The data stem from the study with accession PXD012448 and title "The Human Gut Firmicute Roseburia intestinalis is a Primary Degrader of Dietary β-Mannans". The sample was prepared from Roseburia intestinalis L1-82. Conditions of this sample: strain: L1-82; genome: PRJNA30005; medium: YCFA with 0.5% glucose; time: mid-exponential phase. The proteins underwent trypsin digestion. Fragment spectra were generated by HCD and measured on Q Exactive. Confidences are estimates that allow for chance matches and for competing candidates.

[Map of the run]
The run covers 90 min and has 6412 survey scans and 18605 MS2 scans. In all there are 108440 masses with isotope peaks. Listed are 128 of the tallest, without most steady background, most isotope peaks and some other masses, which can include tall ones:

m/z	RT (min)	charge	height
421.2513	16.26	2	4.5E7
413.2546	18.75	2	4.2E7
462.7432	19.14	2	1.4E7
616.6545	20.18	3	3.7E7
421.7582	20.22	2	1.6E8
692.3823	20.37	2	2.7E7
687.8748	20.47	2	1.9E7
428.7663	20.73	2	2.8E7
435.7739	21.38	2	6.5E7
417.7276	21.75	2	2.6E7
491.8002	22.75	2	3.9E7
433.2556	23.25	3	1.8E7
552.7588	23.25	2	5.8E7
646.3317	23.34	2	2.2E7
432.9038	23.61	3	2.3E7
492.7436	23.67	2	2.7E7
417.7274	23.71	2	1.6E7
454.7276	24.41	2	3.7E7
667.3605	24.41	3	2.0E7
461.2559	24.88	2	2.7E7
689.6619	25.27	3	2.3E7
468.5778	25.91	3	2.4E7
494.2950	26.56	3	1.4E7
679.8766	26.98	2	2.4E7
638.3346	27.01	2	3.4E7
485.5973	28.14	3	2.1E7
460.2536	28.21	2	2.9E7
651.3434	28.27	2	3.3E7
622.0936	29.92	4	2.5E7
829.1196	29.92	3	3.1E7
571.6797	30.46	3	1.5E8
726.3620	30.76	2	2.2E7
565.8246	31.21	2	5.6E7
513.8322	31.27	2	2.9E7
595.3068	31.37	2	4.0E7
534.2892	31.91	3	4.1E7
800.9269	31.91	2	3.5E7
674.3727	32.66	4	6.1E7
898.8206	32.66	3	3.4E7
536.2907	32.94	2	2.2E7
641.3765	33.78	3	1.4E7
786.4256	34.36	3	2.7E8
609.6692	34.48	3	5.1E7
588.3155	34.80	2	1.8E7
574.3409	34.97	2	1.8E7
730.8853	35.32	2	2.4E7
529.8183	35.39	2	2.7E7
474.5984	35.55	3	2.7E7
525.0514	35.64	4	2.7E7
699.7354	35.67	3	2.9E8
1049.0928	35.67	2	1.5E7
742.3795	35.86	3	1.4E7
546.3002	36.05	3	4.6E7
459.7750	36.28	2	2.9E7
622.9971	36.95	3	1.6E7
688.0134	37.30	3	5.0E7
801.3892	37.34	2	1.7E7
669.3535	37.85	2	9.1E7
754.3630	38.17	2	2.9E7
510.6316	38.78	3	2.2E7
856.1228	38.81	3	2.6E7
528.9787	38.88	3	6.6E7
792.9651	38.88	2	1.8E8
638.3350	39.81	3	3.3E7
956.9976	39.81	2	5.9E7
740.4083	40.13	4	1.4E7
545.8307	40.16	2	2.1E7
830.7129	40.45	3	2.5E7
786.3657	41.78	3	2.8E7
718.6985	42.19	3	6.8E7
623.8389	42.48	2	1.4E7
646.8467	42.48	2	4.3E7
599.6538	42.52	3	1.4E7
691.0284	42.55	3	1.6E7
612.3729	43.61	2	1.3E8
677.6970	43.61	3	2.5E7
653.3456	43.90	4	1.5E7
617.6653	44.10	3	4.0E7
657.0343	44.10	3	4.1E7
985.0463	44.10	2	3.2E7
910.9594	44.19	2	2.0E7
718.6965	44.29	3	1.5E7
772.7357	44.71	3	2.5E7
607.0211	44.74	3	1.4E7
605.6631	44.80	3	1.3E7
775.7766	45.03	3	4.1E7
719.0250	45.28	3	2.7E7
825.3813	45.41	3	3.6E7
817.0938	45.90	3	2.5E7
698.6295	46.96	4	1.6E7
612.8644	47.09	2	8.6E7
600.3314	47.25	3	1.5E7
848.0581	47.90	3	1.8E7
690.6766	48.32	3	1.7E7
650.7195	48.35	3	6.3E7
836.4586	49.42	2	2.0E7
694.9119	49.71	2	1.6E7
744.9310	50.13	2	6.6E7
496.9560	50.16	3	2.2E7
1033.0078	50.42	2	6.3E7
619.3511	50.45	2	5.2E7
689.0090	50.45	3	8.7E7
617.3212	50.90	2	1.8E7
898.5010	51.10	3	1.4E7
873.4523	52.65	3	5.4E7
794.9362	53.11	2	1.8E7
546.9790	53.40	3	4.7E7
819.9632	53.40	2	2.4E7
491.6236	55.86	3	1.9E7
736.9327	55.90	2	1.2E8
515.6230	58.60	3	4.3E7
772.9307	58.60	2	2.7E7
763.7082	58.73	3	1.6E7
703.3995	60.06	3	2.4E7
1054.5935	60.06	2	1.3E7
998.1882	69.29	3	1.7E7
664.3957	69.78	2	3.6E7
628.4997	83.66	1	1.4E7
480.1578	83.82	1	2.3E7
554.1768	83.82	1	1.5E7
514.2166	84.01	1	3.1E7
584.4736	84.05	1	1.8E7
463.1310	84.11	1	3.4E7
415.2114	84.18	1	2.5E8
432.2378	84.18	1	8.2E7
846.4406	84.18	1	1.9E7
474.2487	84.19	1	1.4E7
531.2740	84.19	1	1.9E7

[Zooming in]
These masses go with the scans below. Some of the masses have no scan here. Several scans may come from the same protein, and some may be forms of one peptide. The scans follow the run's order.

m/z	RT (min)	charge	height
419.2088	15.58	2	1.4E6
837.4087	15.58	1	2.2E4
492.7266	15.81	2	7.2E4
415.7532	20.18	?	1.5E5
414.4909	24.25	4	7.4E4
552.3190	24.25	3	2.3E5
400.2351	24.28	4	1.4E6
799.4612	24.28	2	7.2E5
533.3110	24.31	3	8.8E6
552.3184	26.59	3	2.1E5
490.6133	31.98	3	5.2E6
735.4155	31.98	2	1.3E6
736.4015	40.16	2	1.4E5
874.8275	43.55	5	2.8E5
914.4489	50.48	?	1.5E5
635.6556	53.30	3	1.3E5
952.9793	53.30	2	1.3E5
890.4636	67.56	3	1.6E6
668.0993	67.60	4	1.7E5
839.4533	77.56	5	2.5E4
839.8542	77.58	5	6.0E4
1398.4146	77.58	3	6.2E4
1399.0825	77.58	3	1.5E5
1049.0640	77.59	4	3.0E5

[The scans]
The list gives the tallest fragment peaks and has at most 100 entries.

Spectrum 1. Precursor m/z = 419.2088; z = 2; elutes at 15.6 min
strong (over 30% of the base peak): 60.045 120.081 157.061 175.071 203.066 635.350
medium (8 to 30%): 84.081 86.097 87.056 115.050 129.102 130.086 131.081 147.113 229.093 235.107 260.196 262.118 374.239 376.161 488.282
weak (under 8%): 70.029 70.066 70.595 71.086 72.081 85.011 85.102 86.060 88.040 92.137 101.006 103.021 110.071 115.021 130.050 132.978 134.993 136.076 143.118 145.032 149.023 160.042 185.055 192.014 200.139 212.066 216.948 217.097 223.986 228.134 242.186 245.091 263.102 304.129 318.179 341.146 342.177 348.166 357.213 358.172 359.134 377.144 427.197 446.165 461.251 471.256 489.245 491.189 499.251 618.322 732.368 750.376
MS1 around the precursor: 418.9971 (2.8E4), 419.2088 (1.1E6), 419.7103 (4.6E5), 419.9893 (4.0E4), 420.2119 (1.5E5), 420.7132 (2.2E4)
Fragment ions: imm(F) (120.081), a1 (60.045), a2 (175.071), b2 (203.066), y5 (635.350), y4 (488.282), FN internal (262.118), y1 (147.113), FNN internal (376.161), y1-H2O (129.102), imm(N) (87.056), imm(L/I) (86.097), imm(K-NH3) (84.081), NN internal (229.093), y3 (374.239), y2 (260.196), y1-NH3 (130.086), DF-CO internal (235.107), y4-NH3 (471.256), NNL internal (342.177), y6 (750.376), imm(D) (88.040), NL-CO internal (200.139), y3-NH3 (357.213), FNNL internal (489.245), y5++ (318.179), DFNN internal (491.189), y5-NH3 (618.322), NL internal (228.134), b2-H2O (185.055), DF internal (263.102), DFN internal (377.144), y2-H2O (242.186), y6-H2O (732.368), b4-H2O (446.165)
Best match: SDFNNLK (prob. 99%)

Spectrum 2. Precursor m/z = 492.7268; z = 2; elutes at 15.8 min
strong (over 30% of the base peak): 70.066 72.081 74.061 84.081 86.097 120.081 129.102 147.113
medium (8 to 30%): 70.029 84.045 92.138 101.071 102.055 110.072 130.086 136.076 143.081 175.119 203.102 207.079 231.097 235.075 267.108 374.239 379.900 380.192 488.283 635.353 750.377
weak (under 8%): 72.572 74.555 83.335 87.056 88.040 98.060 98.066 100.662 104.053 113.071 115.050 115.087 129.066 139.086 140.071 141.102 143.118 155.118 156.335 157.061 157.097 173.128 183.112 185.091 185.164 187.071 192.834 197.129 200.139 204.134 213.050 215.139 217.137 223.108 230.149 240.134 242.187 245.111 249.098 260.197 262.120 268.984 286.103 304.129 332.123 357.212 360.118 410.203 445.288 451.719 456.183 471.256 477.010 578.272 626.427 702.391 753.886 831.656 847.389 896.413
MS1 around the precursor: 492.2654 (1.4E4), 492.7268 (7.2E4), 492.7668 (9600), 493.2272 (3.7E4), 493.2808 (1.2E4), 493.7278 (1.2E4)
Against scan 1, this peptide measures about 147.04 Da heavier. Recurring here: that scan's y1, y2, y3, y4, y5 and y6.
Fragment ions: imm(L/I) (86.097), y1-H2O (129.102), imm(K-NH3) (84.081), imm(F) (120.081), y1 (147.113), y1-NH3 (130.086), y5 (635.353), y6 (750.377), y4 (488.283), y3 (374.239), a2 (207.079), b2 (235.075), imm(D) (88.040), y7-H2O++ (410.203), imm(M) (104.053), imm(N) (87.056), y4-NH3 (471.256), y2 (260.197), b3-CH4SO (286.103), y2-H2O (242.187), y3-NH3 (357.212)
Best match: M[Oxidation]SDFNNLK (prob. 99%)

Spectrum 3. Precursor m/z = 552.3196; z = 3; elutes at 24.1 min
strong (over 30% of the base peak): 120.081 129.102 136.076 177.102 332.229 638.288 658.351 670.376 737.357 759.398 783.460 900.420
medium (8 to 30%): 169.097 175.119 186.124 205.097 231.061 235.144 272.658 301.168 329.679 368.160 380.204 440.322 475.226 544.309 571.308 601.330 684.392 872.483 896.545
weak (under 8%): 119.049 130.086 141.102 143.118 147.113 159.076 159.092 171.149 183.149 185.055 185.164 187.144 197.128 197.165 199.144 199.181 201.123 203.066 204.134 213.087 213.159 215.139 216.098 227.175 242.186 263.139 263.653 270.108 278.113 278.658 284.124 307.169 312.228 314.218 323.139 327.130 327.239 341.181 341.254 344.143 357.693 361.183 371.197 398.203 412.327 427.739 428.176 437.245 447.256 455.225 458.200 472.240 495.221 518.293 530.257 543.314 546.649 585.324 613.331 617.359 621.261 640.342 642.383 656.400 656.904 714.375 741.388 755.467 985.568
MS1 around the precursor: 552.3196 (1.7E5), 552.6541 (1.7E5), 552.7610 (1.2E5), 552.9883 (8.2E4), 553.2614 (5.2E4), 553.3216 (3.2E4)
Fragment ions: y6 (658.351), y7 (759.398), b6 (670.376), b7 (783.460), y2 (332.229), y1-H2O (129.102), b5 (571.308), y4 (544.309), y5 (601.330), IKVV internal (440.322), y6++ (329.679), y7++ (380.204), y8 (872.483), y4++ (272.658), y5++ (301.168), b2 (231.061), b8 (896.545), KVV internal (327.239), y1 (147.113), y7-H2O (741.388), PDK[Carbamidomethyl] internal (398.203), b3 (344.143), y1-NH3 (130.086), TGG internal (216.098), GPD internal (270.108), b4 (472.240), y3 (447.256), GGPD internal (327.130), a7 (755.467), VVI internal (312.228), y2-H2O (314.218), y8-H2O++ (427.739), GPDK[Carbamidomethyl] internal (455.225), a6 (642.383), a2 (203.066), IKV internal (341.254), y9 (985.568), y6-H2O (640.342), y12++ isotope (656.904), y4-H2O++ (263.653), a5 (543.314), y12++ (656.400), y7-H2O++ (371.197)
Best match: DDIKVVILTGGPDK[Carbamidomethyl]K (prob. 75%)

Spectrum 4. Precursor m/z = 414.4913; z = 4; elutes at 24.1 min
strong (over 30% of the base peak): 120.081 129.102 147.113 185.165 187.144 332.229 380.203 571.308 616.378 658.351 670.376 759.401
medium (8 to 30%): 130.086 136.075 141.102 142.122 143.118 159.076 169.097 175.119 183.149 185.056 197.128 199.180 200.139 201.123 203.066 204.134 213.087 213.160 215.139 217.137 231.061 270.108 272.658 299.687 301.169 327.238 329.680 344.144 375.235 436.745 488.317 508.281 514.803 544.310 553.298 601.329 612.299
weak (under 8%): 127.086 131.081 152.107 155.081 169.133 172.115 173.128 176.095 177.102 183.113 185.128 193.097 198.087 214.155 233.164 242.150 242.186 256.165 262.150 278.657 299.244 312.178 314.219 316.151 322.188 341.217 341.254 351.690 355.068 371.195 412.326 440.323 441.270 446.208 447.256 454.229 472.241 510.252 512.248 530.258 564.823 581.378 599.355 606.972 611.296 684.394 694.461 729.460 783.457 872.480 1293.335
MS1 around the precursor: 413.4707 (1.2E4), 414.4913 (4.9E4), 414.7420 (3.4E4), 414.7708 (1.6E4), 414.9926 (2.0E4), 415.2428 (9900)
Fragment ions: y1-H2O (129.102), y6 (658.351), y2 (332.229), b6 (670.376), b5 (571.308), y7 (759.401), y1 (147.113), y7++ (380.203), y4 (544.310), y1-NH3 (130.086), y5 (601.329), y8++ (436.745), y6++ (329.680), b5-H2O (553.298), GPD internal (270.108), y4++ (272.658), KVV internal (327.238), y5++ (301.169), b2 (231.061), a2 (203.066), b3 (344.144), b4-H2O (454.229), IKVV internal (440.323), y3 (447.256), b4 (472.241), y8 (872.480), y7-H2O++ (371.195), y2-H2O (314.219), a3 (316.151), b7 (783.457), IKV internal (341.254)
Best match: DDIKVVILTGGPDK[Carbamidomethyl]K (prob. 75%)

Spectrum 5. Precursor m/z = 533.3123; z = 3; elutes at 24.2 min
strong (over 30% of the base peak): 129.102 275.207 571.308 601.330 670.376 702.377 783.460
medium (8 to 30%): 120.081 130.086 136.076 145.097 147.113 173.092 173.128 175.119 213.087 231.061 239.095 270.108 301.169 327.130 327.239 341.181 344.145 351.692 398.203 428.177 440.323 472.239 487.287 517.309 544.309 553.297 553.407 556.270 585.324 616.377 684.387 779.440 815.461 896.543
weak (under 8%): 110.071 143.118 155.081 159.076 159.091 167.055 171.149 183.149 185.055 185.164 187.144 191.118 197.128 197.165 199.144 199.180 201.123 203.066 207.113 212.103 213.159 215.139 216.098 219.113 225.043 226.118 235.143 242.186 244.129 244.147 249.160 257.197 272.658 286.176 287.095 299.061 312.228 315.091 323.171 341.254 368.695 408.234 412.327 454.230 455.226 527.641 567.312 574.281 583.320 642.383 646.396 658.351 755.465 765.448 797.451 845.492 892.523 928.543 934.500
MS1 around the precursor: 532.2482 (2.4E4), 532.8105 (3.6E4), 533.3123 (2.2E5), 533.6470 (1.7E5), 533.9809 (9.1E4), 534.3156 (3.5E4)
Fragment ions: y7 (702.377), y6 (601.330), y1-H2O (129.102), b6 (670.376), b7 (783.460), y2 (275.207), b5 (571.308), y8 (815.461), IKVV internal (440.323), y5 (544.309), y7++ (351.692), PDK internal (341.181), PD internal (213.087), y4 (487.287), y1 (147.113), GPD internal (270.108), GGPD internal (327.130), b5-H2O (553.297), y6++ (301.169), KVV internal (327.239), b2 (231.061), b4 (472.239), GPDK internal (398.203), b3 (344.145), b8 (896.543), y1-NH3 (130.086), TG internal (159.076), y5++ (272.658), LT internal (215.139), y2-H2O (257.197), IK internal (242.186), LT-CO internal (187.144), a7 (755.465), VVI internal (312.228), a2 (203.066), y8-H2O (797.451), y9 (928.543), DK internal (244.129), VV internal (199.144), y8++ (408.234), IKV internal (341.254), a6 (642.383), y4++ (244.147), LT-H2O internal (197.128), VI-CO internal (185.164), y6-H2O (583.320), VV-CO internal (171.149), GGP internal (212.103), VI internal (213.159), GP internal (155.081), TGG internal (216.098), b7-H2O (765.448), y4-H2O++ (235.143), b4-H2O (454.230)
Best match: DDIKVVILTGGPDKK (prob. 99%)

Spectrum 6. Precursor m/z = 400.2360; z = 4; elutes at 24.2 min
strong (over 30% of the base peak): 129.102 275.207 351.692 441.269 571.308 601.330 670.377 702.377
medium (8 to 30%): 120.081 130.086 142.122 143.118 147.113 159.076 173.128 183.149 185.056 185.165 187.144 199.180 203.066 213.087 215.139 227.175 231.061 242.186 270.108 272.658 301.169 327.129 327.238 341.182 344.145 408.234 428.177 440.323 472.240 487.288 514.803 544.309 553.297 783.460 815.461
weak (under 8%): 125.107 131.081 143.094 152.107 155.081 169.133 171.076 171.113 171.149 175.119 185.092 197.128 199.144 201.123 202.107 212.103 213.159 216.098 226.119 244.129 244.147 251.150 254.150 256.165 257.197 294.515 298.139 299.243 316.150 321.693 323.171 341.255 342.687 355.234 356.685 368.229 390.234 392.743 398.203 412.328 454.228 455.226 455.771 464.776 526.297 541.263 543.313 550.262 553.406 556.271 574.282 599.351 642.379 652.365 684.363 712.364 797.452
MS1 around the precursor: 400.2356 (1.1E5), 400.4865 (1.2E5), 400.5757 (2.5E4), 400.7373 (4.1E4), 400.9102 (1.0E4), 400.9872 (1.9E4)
The same neutral mass as scan 5, in a different charge state and at about the same time. The peaks in common include that scan's y5, y5++, y6, y6++, y7, y7++, y8 and y8++.
Fragment ions: y1-H2O (129.102), y7 (702.377), y6 (601.330), b5 (571.308), y2 (275.207), y7++ (351.692), b6 (670.377), IL-CO internal (199.180), LT-CO internal (187.144), y5 (544.309), b5-H2O (553.297), PDK internal (341.182), y8++ (408.234), LT internal (215.139), b2 (231.061), PD internal (213.087), y8 (815.461), a2 (203.066), y4 (487.288), IKVV internal (440.323), IK internal (242.186), GPD internal (270.108), b4 (472.240), TG internal (159.076), y1 (147.113), GGPD internal (327.129), y6++ (301.169), IL internal (227.175), b3 (344.145), VI-CO internal (185.165), KVV internal (327.238), y5++ (272.658), b7 (783.460), y1-NH3 (130.086), y4++ (244.147), y2-H2O (257.197), VV internal (199.144), GPDK internal (398.203), b4-H2O (454.228), y9++ (464.776), IKV internal (341.255), a5 (543.313), y3 (390.234), y7-H2O++ (342.687), DK internal (244.129), a3 (316.150), y7-H2O (684.363), TG-CO internal (131.081), VI internal (213.159), a6 (642.379), LT-H2O internal (197.128), y9-H2O++ (455.771), VV-CO internal (171.149), PD-CO internal (185.092), TGG internal (216.098), GGP internal (212.103), y5-H2O (526.297), GP internal (155.081), b6-H2O (652.365), y8-H2O (797.452)
Best match: DDIKVVILTGGPDKK (prob. 99%)

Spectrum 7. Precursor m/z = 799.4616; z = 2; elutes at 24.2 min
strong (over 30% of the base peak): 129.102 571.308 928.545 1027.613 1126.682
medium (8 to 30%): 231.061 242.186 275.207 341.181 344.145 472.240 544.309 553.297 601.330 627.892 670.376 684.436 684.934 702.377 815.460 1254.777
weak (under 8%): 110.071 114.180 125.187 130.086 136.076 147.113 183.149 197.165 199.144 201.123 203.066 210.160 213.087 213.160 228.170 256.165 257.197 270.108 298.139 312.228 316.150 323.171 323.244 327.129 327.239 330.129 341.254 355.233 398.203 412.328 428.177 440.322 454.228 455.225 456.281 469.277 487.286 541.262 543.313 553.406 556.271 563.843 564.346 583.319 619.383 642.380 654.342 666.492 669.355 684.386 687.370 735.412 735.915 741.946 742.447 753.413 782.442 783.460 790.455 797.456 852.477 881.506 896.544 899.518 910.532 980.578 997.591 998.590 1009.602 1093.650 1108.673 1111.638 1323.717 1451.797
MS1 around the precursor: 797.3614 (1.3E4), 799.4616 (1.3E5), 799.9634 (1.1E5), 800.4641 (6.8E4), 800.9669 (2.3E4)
Same neutral mass as scan 6, at another charge and at about the same time. Recurring here: scan 6's b7, y1, y2, y4, y5, y6, y7 and y8.
Fragment ions: y1-H2O (129.102), y10 (1027.613), y11 (1126.682), b5 (571.308), y9 (928.545), y8 (815.460), y2 (275.207), y7 (702.377), y6 (601.330), y12++ (627.892), b6 (670.376), IK internal (242.186), b3 (344.145), b5-H2O (553.297), y13++ isotope (684.934), y12 (1254.777), y13++ (684.436), b4 (472.240), PDK internal (341.181), b2 (231.061), y5 (544.309), y1 (147.113), y4 (487.286), b7 (783.460), IKVV internal (440.322), a3 (316.150), KVV internal (327.239), a5 (543.313), IKV internal (341.254), GPDK internal (398.203), prec-H2O++ (790.455), b13 (1323.717), y10-H2O (1009.602), GGPD internal (327.129), b8 (896.544), y1-NH3 (130.086), y2-H2O (257.197), PD internal (213.087), b4-H2O (454.228), a6 (642.380), y11-H2O (1108.673), VV internal (199.144), VVI internal (312.228), GPD internal (270.108), y9-H2O (910.532), y14++ isotope (742.447), y8-H2O (797.456), DIKV internal (456.281), a2 (203.066), y14++ (741.946), KV internal (228.170), b11 (1111.638), y6-H2O (583.319), b9 (997.591), y4-H2O (469.277), VI internal (213.160), y11++ isotope (564.346), b14 (1451.797), y11++ (563.843), y12-NH3++ (619.383)
Best match: DDIKVVILTGGPDKK (prob. 99%)

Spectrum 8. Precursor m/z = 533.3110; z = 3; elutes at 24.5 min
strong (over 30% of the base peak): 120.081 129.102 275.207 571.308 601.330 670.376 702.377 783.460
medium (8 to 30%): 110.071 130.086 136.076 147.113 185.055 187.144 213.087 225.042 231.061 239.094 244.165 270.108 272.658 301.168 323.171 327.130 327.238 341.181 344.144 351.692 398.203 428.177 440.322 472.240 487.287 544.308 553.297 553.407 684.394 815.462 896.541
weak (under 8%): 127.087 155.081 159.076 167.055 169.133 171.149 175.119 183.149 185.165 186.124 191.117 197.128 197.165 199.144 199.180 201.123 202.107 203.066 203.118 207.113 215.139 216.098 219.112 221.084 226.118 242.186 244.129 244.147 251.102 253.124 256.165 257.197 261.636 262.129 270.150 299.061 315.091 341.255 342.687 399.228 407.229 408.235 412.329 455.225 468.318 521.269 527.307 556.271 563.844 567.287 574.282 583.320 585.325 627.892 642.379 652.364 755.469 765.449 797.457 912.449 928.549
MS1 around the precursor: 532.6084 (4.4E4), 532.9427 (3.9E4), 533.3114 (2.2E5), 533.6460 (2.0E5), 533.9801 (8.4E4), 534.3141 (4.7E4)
Same neutral mass as scan 7, in a different charge state and at about the same time. Recurring here: scan 7's y4, y5, y6, y7, y8, y9, y11++ and y12++.
Fragment ions: y1-H2O (129.102), y7 (702.377), y6 (601.330), b6 (670.376), b7 (783.460), y2 (275.207), b5 (571.308), y8 (815.462), IKVV internal (440.322), PDK internal (341.181), y5 (544.308), y1 (147.113), y7++ (351.692), PD internal (213.087), y4 (487.287), GGPD internal (327.130), KVV internal (327.238), GPD internal (270.108), y1-NH3 (130.086), y6++ (301.168), b2 (231.061), b5-H2O (553.297), GPDK internal (398.203), b3 (344.144), b8 (896.541), b4 (472.240), y5++ (272.658), LT-CO internal (187.144), LT internal (215.139), TG internal (159.076), y2-H2O (257.197), VV internal (199.144), IK internal (242.186), a2 (203.066), a7 (755.469), y8++ (408.235), DK internal (244.129), LT-H2O internal (197.128), y8-H2O (797.457), y4++ (244.147), IKV internal (341.255), prec-H2O+++ (527.307), y6-H2O (583.320), y9 (928.549), a6 (642.379), TGG internal (216.098), GP internal (155.081), b7-H2O (765.449), GP-CO internal (127.087), y7-H2O++ (342.687), VV-CO internal (171.149), y8-H2O++ (399.228), y12++ (627.892), b6-H2O (652.364), y11++ (563.844)
Best match: DDIKVVILTGGPDKK (prob. 99%)

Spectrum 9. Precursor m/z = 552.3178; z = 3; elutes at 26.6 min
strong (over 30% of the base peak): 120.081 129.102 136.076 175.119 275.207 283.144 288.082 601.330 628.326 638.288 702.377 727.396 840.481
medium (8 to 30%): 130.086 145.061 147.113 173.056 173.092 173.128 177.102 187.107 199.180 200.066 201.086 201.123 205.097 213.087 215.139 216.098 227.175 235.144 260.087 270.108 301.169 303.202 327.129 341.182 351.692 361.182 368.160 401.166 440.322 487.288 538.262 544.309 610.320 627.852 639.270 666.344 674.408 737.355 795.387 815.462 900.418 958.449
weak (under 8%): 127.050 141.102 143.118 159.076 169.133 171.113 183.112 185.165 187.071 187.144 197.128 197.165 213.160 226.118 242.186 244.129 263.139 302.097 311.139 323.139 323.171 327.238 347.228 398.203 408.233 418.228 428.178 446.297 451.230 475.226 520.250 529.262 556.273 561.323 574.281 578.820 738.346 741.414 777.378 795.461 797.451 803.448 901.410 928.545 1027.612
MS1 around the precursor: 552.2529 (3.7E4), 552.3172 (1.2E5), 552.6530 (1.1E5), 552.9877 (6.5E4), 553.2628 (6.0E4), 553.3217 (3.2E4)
Relative to scan 5, the neutral mass is about 57.02 Da heavier. Shared peaks include that scan's y5, y6, y6++, y7, y7++, y8, y8++ and y9. Shifted by that mass: scan 5's b2 to 288.082, b3 to 401.166, b4 to 529.262, b5 to 628.326, b6 to 727.396.
Fragment ions: y7 (702.377), y1-H2O (129.102), y6 (601.330), b6 (727.396), b2 (288.082), y2 (275.207), b7 (840.481), b5 (628.326), y8 (815.462), b3 (401.166), IKVV internal (440.322), y1 (147.113), y7++ (351.692), PDK internal (341.182), y3-NH3++ (187.107), y5 (544.309), y4-H2O++ (235.144), y1-NH3 (130.086), y4 (487.288), GPD internal (270.108), TGG internal (216.098), GGPD internal (327.129), b5-H2O (610.320), a2 (260.087), a1 (145.061), b1 (173.056), y6++ (301.169), b4 (529.262), GPDK internal (398.203), y10 (1027.612), y8-H2O (797.451), KVV internal (327.238), y9 (928.545), y8++ (408.233)
Best match: [Carbamidomethyl]-DDIKVVILTGGPDKK (prob. 85%)

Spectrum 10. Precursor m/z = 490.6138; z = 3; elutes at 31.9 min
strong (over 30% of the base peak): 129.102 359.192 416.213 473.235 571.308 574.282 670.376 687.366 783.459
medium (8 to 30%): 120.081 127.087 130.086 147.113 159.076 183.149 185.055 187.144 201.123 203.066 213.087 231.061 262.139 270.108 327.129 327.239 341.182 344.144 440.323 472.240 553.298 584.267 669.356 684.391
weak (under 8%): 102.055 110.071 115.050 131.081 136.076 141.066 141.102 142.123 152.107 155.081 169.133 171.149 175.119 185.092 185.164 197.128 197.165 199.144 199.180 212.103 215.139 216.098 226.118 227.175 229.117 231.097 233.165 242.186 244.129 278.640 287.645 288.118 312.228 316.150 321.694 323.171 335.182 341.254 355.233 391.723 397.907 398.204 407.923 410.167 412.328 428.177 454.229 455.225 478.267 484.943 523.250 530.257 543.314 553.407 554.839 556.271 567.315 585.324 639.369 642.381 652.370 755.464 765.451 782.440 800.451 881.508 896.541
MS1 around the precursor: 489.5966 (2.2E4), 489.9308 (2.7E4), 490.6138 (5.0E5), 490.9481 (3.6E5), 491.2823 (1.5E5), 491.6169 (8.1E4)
Relative to scan 7, this peptide measures about 128.09 Da lighter. Shared peaks include that scan's b2, b3, b4, b5, b6, b7, b8 and y1. Moved by the same mass: scan 7's y4 to 359.192 (y3 here), y5 to 416.213 (y4 here), y6 to 473.235 (y5 here), y7 to 574.282 (y6 here), y8 to 687.366 (y7 here).
Fragment ions: y6 (574.282), y1-H2O (129.102), y5 (473.235), b6 (670.376), b5 (571.308), y3 (359.192), y4 (416.213), b7 (783.459), y7 (687.366), y1 (147.113), PD internal (213.087), IKVV internal (440.323), y1-NH3 (130.086), b5-H2O (553.298), GPD internal (270.108), KVV internal (327.239), b4 (472.240), b3 (344.144), y7-H2O (669.356), GGPD internal (327.129), y3-H2O (341.182), b2 (231.061), y2 (262.139), TG internal (159.076), DI-CO internal (201.123), GP-CO internal (127.087), LT-CO internal (187.144), a2 (203.066), IK internal (242.186), LT internal (215.139), y8-H2O (782.440), y6++ (287.645), GGP internal (212.103), y6-H2O (556.271), GP internal (155.081), VV internal (199.144), IKV internal (341.254), a6 (642.381), VV-CO internal (171.149), IL-CO internal (199.180), y8 (800.451), y7-H2O++ (335.182), TG-CO internal (131.081), VVI internal (312.228), b4-H2O (454.229), a7 (755.464), a5 (543.314), y6-H2O++ (278.640), b8 (896.541), y4-H2O (398.204), y2-H2O (244.129), GG internal (115.050), LT-H2O internal (197.128), a3 (316.150), TGG internal (216.098), y9-H2O (881.508), PD-CO internal (185.092), y5-H2O (455.225), TG-H2O internal (141.066), IL internal (227.175), DI internal (229.117), y11-H2O++ (554.839), b7-H2O (765.451), b6-H2O (652.370), y8-H2O++ (391.723)
Best match: DDIKVVILTGGPDK (prob. 99%)

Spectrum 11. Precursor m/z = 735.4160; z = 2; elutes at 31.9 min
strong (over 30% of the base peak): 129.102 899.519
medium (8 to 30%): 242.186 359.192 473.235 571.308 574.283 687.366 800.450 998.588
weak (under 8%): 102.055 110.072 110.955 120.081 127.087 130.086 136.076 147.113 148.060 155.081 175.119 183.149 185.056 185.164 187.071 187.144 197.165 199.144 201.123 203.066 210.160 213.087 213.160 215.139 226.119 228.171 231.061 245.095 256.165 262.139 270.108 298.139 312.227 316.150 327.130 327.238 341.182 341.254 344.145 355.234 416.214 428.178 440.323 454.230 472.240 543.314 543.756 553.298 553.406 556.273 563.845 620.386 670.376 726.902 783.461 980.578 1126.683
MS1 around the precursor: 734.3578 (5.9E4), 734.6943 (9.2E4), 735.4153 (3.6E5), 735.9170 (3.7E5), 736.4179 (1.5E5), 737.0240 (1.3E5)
Same neutral mass as scan 10, in a different charge state and at about the same time. The peaks in common include scan 10's y1, y2, y3, y4, y5, y6, y7 and y8.
Fragment ions: y1-H2O (129.102), y9 (899.519), y10 (998.588), y8 (800.450), y6 (574.283), b5 (571.308), y7 (687.366), y5 (473.235), IK internal (242.186), y3 (359.192), y4 (416.214), y11++ (563.845), b2 (231.061), y11 (1126.683), b3 (344.145), y1 (147.113), b5-H2O (553.298), b6 (670.376), y1-NH3 (130.086), y12++ (620.386), b4 (472.240), PD internal (213.087), IKV internal (341.254), IKVV internal (440.323), LT-CO internal (187.144), a3 (316.150), y3-H2O (341.182), a2 (203.066), b7 (783.461), VV internal (199.144), GGPD internal (327.130), LT internal (215.139), KVV internal (327.238), y2 (262.139), b4-H2O (454.230), a5 (543.314), VVI internal (312.227), prec-NH3++ (726.902), GPD internal (270.108), KV internal (228.171), y6-H2O (556.273), GP-CO internal (127.087), GP internal (155.081), VI internal (213.160), VI-CO internal (185.164)
Best match: DDIKVVILTGGPDK (prob. 99%)

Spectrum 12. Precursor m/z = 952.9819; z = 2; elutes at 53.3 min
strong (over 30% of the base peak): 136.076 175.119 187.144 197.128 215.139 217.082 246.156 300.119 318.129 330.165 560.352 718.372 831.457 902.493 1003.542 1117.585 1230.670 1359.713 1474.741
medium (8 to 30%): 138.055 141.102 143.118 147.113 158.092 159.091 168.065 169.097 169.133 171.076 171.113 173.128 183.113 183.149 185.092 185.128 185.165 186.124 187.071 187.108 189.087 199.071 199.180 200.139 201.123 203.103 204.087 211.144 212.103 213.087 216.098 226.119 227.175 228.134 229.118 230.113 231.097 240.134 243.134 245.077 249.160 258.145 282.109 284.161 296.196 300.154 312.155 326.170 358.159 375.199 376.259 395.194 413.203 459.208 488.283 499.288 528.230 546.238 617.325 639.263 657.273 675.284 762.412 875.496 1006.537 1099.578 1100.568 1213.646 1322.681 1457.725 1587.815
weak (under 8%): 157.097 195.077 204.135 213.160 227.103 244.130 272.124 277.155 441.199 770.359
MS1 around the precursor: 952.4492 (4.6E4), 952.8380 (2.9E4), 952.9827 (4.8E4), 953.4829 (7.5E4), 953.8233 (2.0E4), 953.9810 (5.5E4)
Fragment ions: y10 (1117.585), b2 (217.082), y1 (175.119), b3 (318.129), b3-H2O (300.119), y8 (902.493), y11 (1230.670), y6 (718.372), y13 (1474.741), y9 (1003.542), y7 (831.457), y2 (246.156), TL internal (215.139), TL-CO internal (187.144), y12 (1359.713), TL-H2O internal (197.128), TLD internal (330.165), LD-CO internal (201.123), DE internal (245.077), LDE internal (358.159), b4-H2O (413.203), a2 (189.087), y4 (488.283), y3 (375.199), y10-NH3 (1100.568), LD internal (229.118), b5-H2O (528.230), TLD-H2O internal (312.155), y5 (617.325), ET-H2O internal (213.087), b6-H2O (657.273), NT internal (216.098), ETLD internal (459.208), LN internal (228.134), y10-H2O (1099.578), EL internal (243.134), y13-NH3 (1457.725), LN-CO internal (200.139), y14 (1587.815), AL internal (185.128), y1-NH3 (158.092), b2-H2O (199.071), ET internal (231.097), b5 (546.238), y11-NH3 (1213.646), ET-CO internal (203.103), b6 (675.284), b7-H2O (770.359)
Best match: SETLDELNTALTEIEAR (prob. 99%)

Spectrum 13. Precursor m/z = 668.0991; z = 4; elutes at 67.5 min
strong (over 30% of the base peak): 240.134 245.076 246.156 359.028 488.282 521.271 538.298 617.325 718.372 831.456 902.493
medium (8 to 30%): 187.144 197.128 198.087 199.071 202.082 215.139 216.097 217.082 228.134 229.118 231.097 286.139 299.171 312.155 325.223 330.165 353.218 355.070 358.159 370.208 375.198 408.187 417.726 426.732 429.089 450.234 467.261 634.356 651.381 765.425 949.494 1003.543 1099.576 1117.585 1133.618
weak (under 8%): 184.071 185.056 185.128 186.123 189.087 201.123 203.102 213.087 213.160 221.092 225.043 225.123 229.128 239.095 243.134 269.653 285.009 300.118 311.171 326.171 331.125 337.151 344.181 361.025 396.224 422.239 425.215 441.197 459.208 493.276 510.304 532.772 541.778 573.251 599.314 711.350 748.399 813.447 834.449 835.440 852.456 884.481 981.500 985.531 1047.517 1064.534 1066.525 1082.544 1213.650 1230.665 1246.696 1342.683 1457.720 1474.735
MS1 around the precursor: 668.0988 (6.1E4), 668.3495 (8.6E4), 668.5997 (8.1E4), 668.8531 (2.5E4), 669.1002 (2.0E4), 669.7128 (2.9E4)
Relative to scan 12, the neutral mass is about 764.42 Da heavier. The peaks in common include scan 12's y5, y6, y7, y8, y9, y10, y11 and y13. Shifted by that mass: that scan's b2 to 981.500 (b10 here), b3 to 1082.544 (b11 here).
Fragment ions: y6 (718.372), y7 (831.456), b6 (538.298), y2 (246.156), y4 (488.282), y5 (617.325), DE internal (245.076), y8 (902.493), b6-NH3 (521.271), b3 (240.134), b5 (467.261), b7 (651.381), y10 (1117.585), TL internal (215.139), y3 (375.198), b5-NH3 (450.234), TL-CO internal (187.144), y9 (1003.543), SE internal (217.082), LN internal (228.134), TLD internal (330.165), ALN internal (299.171), LDE internal (358.159), b4 (353.218), b8 (765.425), LD internal (229.118), NT internal (216.097), NS internal (202.082), NT-H2O internal (198.087), y10-H2O (1099.576), b7-NH3 (634.356), a4 (325.223), ET internal (231.097), SE-H2O internal (199.071), TL-H2O internal (197.128), AALN internal (370.208), TLD-H2O internal (312.155), b11-H2O (1064.534), EL internal (243.134), a6 (510.304), ET-CO internal (203.102), y13 (1474.735), ET-H2O internal (213.087), b9 (852.456), y11 (1230.665), ETL-H2O internal (326.171), b10 (981.500), b9-H2O (834.449), b8-NH3 (748.399), b11 (1082.544), LD-CO internal (201.123), ETLD internal (459.208), NS-H2O internal (184.071), AL internal (185.128), y11-NH3 (1213.650), y5-H2O (599.314), NSE internal (331.125), EL-H2O internal (225.123), y9-H2O (985.531), y13-NH3 (1457.720), y8-H2O (884.481), y2-NH3 (229.128), ETL internal (344.181), SE-CO internal (189.087), y12-NH3 (1342.683), y7-H2O (813.447)
Best match: PAALNALNSETLDELNTALTEIEAR (prob. 99%)

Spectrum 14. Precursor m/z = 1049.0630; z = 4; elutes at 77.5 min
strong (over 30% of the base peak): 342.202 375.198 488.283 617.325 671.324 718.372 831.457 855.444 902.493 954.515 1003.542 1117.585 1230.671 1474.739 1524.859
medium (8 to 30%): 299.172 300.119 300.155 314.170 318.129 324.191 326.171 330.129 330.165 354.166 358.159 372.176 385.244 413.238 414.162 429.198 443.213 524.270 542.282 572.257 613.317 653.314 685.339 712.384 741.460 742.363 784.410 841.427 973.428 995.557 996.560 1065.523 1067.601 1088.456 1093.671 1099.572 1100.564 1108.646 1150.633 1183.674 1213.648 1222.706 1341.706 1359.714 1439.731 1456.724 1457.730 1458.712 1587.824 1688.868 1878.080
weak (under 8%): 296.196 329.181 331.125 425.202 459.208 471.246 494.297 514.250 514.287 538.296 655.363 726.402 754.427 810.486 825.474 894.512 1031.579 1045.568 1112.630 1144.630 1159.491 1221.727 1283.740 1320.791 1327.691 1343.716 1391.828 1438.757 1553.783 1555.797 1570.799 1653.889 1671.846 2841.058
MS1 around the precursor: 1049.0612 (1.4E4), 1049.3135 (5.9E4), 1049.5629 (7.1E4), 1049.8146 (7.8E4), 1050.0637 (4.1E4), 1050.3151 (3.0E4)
Against scan 13, this peptide measures about 1523.86 Da heavier. Recurring here: that scan's y5, y6, y7, y8, y9, y10, y11 and y13.
Fragment ions: y10 (1117.585), y6 (718.372), y7 (831.457), y8 (902.493), y9 (1003.542), y3 (375.198), y4 (488.283), y13 (1474.739), y11 (1230.671), b3 (342.202), y5 (617.325), b8 (855.444), b6 (671.324), b14 (1524.859), b9 (954.515), b5 (542.282), b4 (413.238), y10-NH3 (1100.564), y10-H2O (1099.572), EVAE internal (429.198), b7 (784.410), AEE internal (330.129), y12 (1359.714), AEEI internal (443.213), y11-NH3 (1213.648), TLD internal (330.165), EVA internal (300.155), EIA internal (314.170), y15 (1688.868), b3-H2O (324.191), y14 (1587.824), LDE internal (358.159), b6-H2O (653.314), b5-H2O (524.270), ALN internal (299.172), EEI internal (372.176), b11-H2O (1150.633), b10 (1067.601), SET-H2O internal (300.119), y12-H2O (1341.706), a4 (385.244), EEI-H2O internal (354.166), SET internal (318.129), ETLD internal (459.208), a5 (514.287), PAALNA internal (538.296), LNT internal (329.181), LDEL internal (471.246), y14-NH3 (1570.799), NSE internal (331.125), b14-NH3++ (754.427), b20++ (1031.579), y15-NH3 (1671.846)
Best match: LEVAEEIAVLTISRPAALNALNSETLDELNTALTEIEAR (prob. 99%)

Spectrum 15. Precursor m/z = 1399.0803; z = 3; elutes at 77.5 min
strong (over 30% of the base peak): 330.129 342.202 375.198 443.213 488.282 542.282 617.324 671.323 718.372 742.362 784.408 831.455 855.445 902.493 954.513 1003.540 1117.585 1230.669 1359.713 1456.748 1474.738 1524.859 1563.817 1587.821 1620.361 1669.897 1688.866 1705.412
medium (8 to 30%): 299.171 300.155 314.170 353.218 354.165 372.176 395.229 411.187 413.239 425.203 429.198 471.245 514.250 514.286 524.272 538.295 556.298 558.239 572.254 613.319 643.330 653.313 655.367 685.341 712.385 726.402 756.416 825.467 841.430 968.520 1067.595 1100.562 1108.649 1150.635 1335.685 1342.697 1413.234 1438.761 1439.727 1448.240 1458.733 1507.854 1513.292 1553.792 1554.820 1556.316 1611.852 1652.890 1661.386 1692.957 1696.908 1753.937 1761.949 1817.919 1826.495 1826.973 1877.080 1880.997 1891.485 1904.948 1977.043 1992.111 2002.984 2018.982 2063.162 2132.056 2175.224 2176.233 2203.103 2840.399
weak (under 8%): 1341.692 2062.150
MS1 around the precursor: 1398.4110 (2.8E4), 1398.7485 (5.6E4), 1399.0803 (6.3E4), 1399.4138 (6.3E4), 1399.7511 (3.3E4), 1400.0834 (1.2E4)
Fragment ions: b14 (1524.859), y13 (1474.738), y10 (1117.585), y6 (718.372), y12 (1359.713), b6 (671.323), y3 (375.198), y7 (831.455), y8 (902.493), b8 (855.445), y11 (1230.669), y4 (488.282), b9 (954.513), y32++ (1705.412), y30++ (1620.361), y29++ (1563.817), y27++ (1456.748), y15 (1688.866), y9 (1003.540), b7 (784.408), b3 (342.202), y14 (1587.821), y5 (617.324), b5 (542.282), AEE internal (330.129), AEEI internal (443.213), y31++ (1669.897), y18 (2018.982), y17 (1904.948), y16 (1817.919), EVAE internal (429.198), y32-NH3++ (1696.908), b4 (413.239), EVA internal (300.155), y26++ (1413.234), y28++ (1513.292), EEI internal (372.176), EIA internal (314.170), y33++ (1761.949), y30-NH3++ (1611.852), b21 isotope (2176.233), b18 (1877.080), y27-NH3++ (1448.240), b11-H2O (1150.635), y31-NH3++ (1661.386), y29-H2O++ (1554.820), b16 (1692.957), y12-H2O isotope (1342.697), b20 isotope (2063.162), b10 (1067.595), y20 (2203.103), a6 (643.330), ALN internal (299.171), y10-NH3 (1100.562), b21 (2175.224), b6-H2O (653.313), y19 (2132.056), a7 (756.416), b5-H2O (524.272), PAAL internal (353.218), EEI-H2O internal (354.165), a5 (514.286), LDEL internal (471.245), PAALNA internal (538.295), b4-H2O (395.229), b20 (2062.150), y12-H2O (1341.692)
Best match: LEVAEEIAVLTISRPAALNALNSETLDELNTALTEIEAR selected as M+2 (prob. 99%)

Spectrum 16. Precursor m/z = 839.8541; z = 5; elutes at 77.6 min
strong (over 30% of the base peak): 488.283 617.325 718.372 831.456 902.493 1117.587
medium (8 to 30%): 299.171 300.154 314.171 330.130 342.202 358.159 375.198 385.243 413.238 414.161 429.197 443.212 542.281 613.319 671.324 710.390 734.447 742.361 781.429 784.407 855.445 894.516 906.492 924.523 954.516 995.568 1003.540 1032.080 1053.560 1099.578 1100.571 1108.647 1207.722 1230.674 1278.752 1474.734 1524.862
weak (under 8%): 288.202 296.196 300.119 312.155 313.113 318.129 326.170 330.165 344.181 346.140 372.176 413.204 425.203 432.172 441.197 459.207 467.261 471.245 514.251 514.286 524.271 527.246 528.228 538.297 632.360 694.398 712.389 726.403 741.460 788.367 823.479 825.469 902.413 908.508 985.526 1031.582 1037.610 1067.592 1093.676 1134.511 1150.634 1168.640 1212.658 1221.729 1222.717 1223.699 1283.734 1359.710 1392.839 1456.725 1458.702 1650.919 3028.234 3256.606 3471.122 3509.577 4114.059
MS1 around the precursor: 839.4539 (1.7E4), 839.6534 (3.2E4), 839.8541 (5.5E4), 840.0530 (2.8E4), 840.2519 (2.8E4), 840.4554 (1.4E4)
Fragment ions: y6 (718.372), y7 (831.456), y8 (902.493), y5 (617.325), y10 (1117.587), y4 (488.283), y9 (1003.540), b3 (342.202), y3 (375.198), b8 (855.445), b9 (954.516), b6 (671.324), y13 (1474.734), b5 (542.281), b4 (413.238), b14 (1524.862), y10-H2O (1099.578), AEEI internal (443.212), b7 (784.407), LDE internal (358.159), EVA internal (300.154), ALN internal (299.171), y11 (1230.674), EIA internal (314.171), AEE internal (330.130), EVAE internal (429.197), b20++ isotope (1032.080), a4 (385.243), EEI internal (372.176), TLD internal (330.165), PAALN internal (467.261), SET internal (318.129), ETL-H2O internal (326.170), y11-H2O (1212.658), SET-H2O internal (300.119), NSET internal (432.172), y9-H2O (985.526), PAALNA internal (538.297), b10 (1067.592), a5 (514.286), b5-H2O (524.271), LDEL internal (471.245), y12 (1359.710), TLD-H2O internal (312.155), ETL internal (344.181), ETLD internal (459.207), b20++ (1031.582), b11-H2O (1150.634), b11 (1168.640)
Best match: LEVAEEIAVLTISRPAALNALNSETLDELNTALTEIEAR selected as M+2 (prob. 85%); or LEVAEEIAVLTISRPAALNALN[Deamidated]SETLDELNTALTEIEAR selected as M+1 (prob. 5%); or LEVAEEIAVLTISRPAALN[Deamidated]ALNSETLDELNTALTEIEAR selected as M+1 (prob. 5%)
Deamidation and a 13C precursor both add about 1 Da.

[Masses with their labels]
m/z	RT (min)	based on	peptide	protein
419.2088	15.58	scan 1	SDFNNLK	crt
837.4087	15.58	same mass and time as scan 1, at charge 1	SDFNNLK	crt
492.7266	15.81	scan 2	M[Oxidation]SDFNNLK	crt
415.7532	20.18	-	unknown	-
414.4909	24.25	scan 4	DDIKVVILTGGPDK[Carbamidomethyl]K (uncertain)	crt, if the peptide is right
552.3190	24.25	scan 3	DDIKVVILTGGPDK[Carbamidomethyl]K (uncertain)	crt, if the peptide is right
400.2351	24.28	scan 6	DDIKVVILTGGPDKK	crt
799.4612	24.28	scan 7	DDIKVVILTGGPDKK	crt
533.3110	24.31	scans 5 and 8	DDIKVVILTGGPDKK	crt
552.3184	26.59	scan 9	[Carbamidomethyl]-DDIKVVILTGGPDKK	crt
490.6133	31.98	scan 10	DDIKVVILTGGPDK	crt
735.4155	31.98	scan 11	DDIKVVILTGGPDK	crt
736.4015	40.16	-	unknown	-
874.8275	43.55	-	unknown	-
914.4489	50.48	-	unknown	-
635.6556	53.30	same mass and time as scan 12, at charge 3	SETLDELNTALTEIEAR	crt
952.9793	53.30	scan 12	SETLDELNTALTEIEAR	crt
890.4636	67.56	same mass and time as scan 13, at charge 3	PAALNALNSETLDELNTALTEIEAR	crt
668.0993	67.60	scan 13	PAALNALNSETLDELNTALTEIEAR	crt
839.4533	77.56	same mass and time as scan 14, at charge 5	LEVAEEIAVLTISRPAALNALNSETLDELNTALTEIEAR	crt
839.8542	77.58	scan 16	LEVAEEIAVLTISRPAALNALNSETLDELNTALTEIEAR selected as M+2	crt
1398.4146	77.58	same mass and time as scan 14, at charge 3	LEVAEEIAVLTISRPAALNALNSETLDELNTALTEIEAR	crt
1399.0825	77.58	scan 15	LEVAEEIAVLTISRPAALNALNSETLDELNTALTEIEAR selected as M+2	crt
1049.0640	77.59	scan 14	LEVAEEIAVLTISRPAALNALNSETLDELNTALTEIEAR	crt

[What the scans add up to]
- Scans 1, 2, 5, 6, 7, 8, 9, 10, 11, 12, 13, 14, 15 and 16: 7 peptides of short-chain-enoyl-CoA hydratase (crt, C7G753). These scans cover residues 1-62 of its 267 residues. Scans 3 and 4 may belong here too.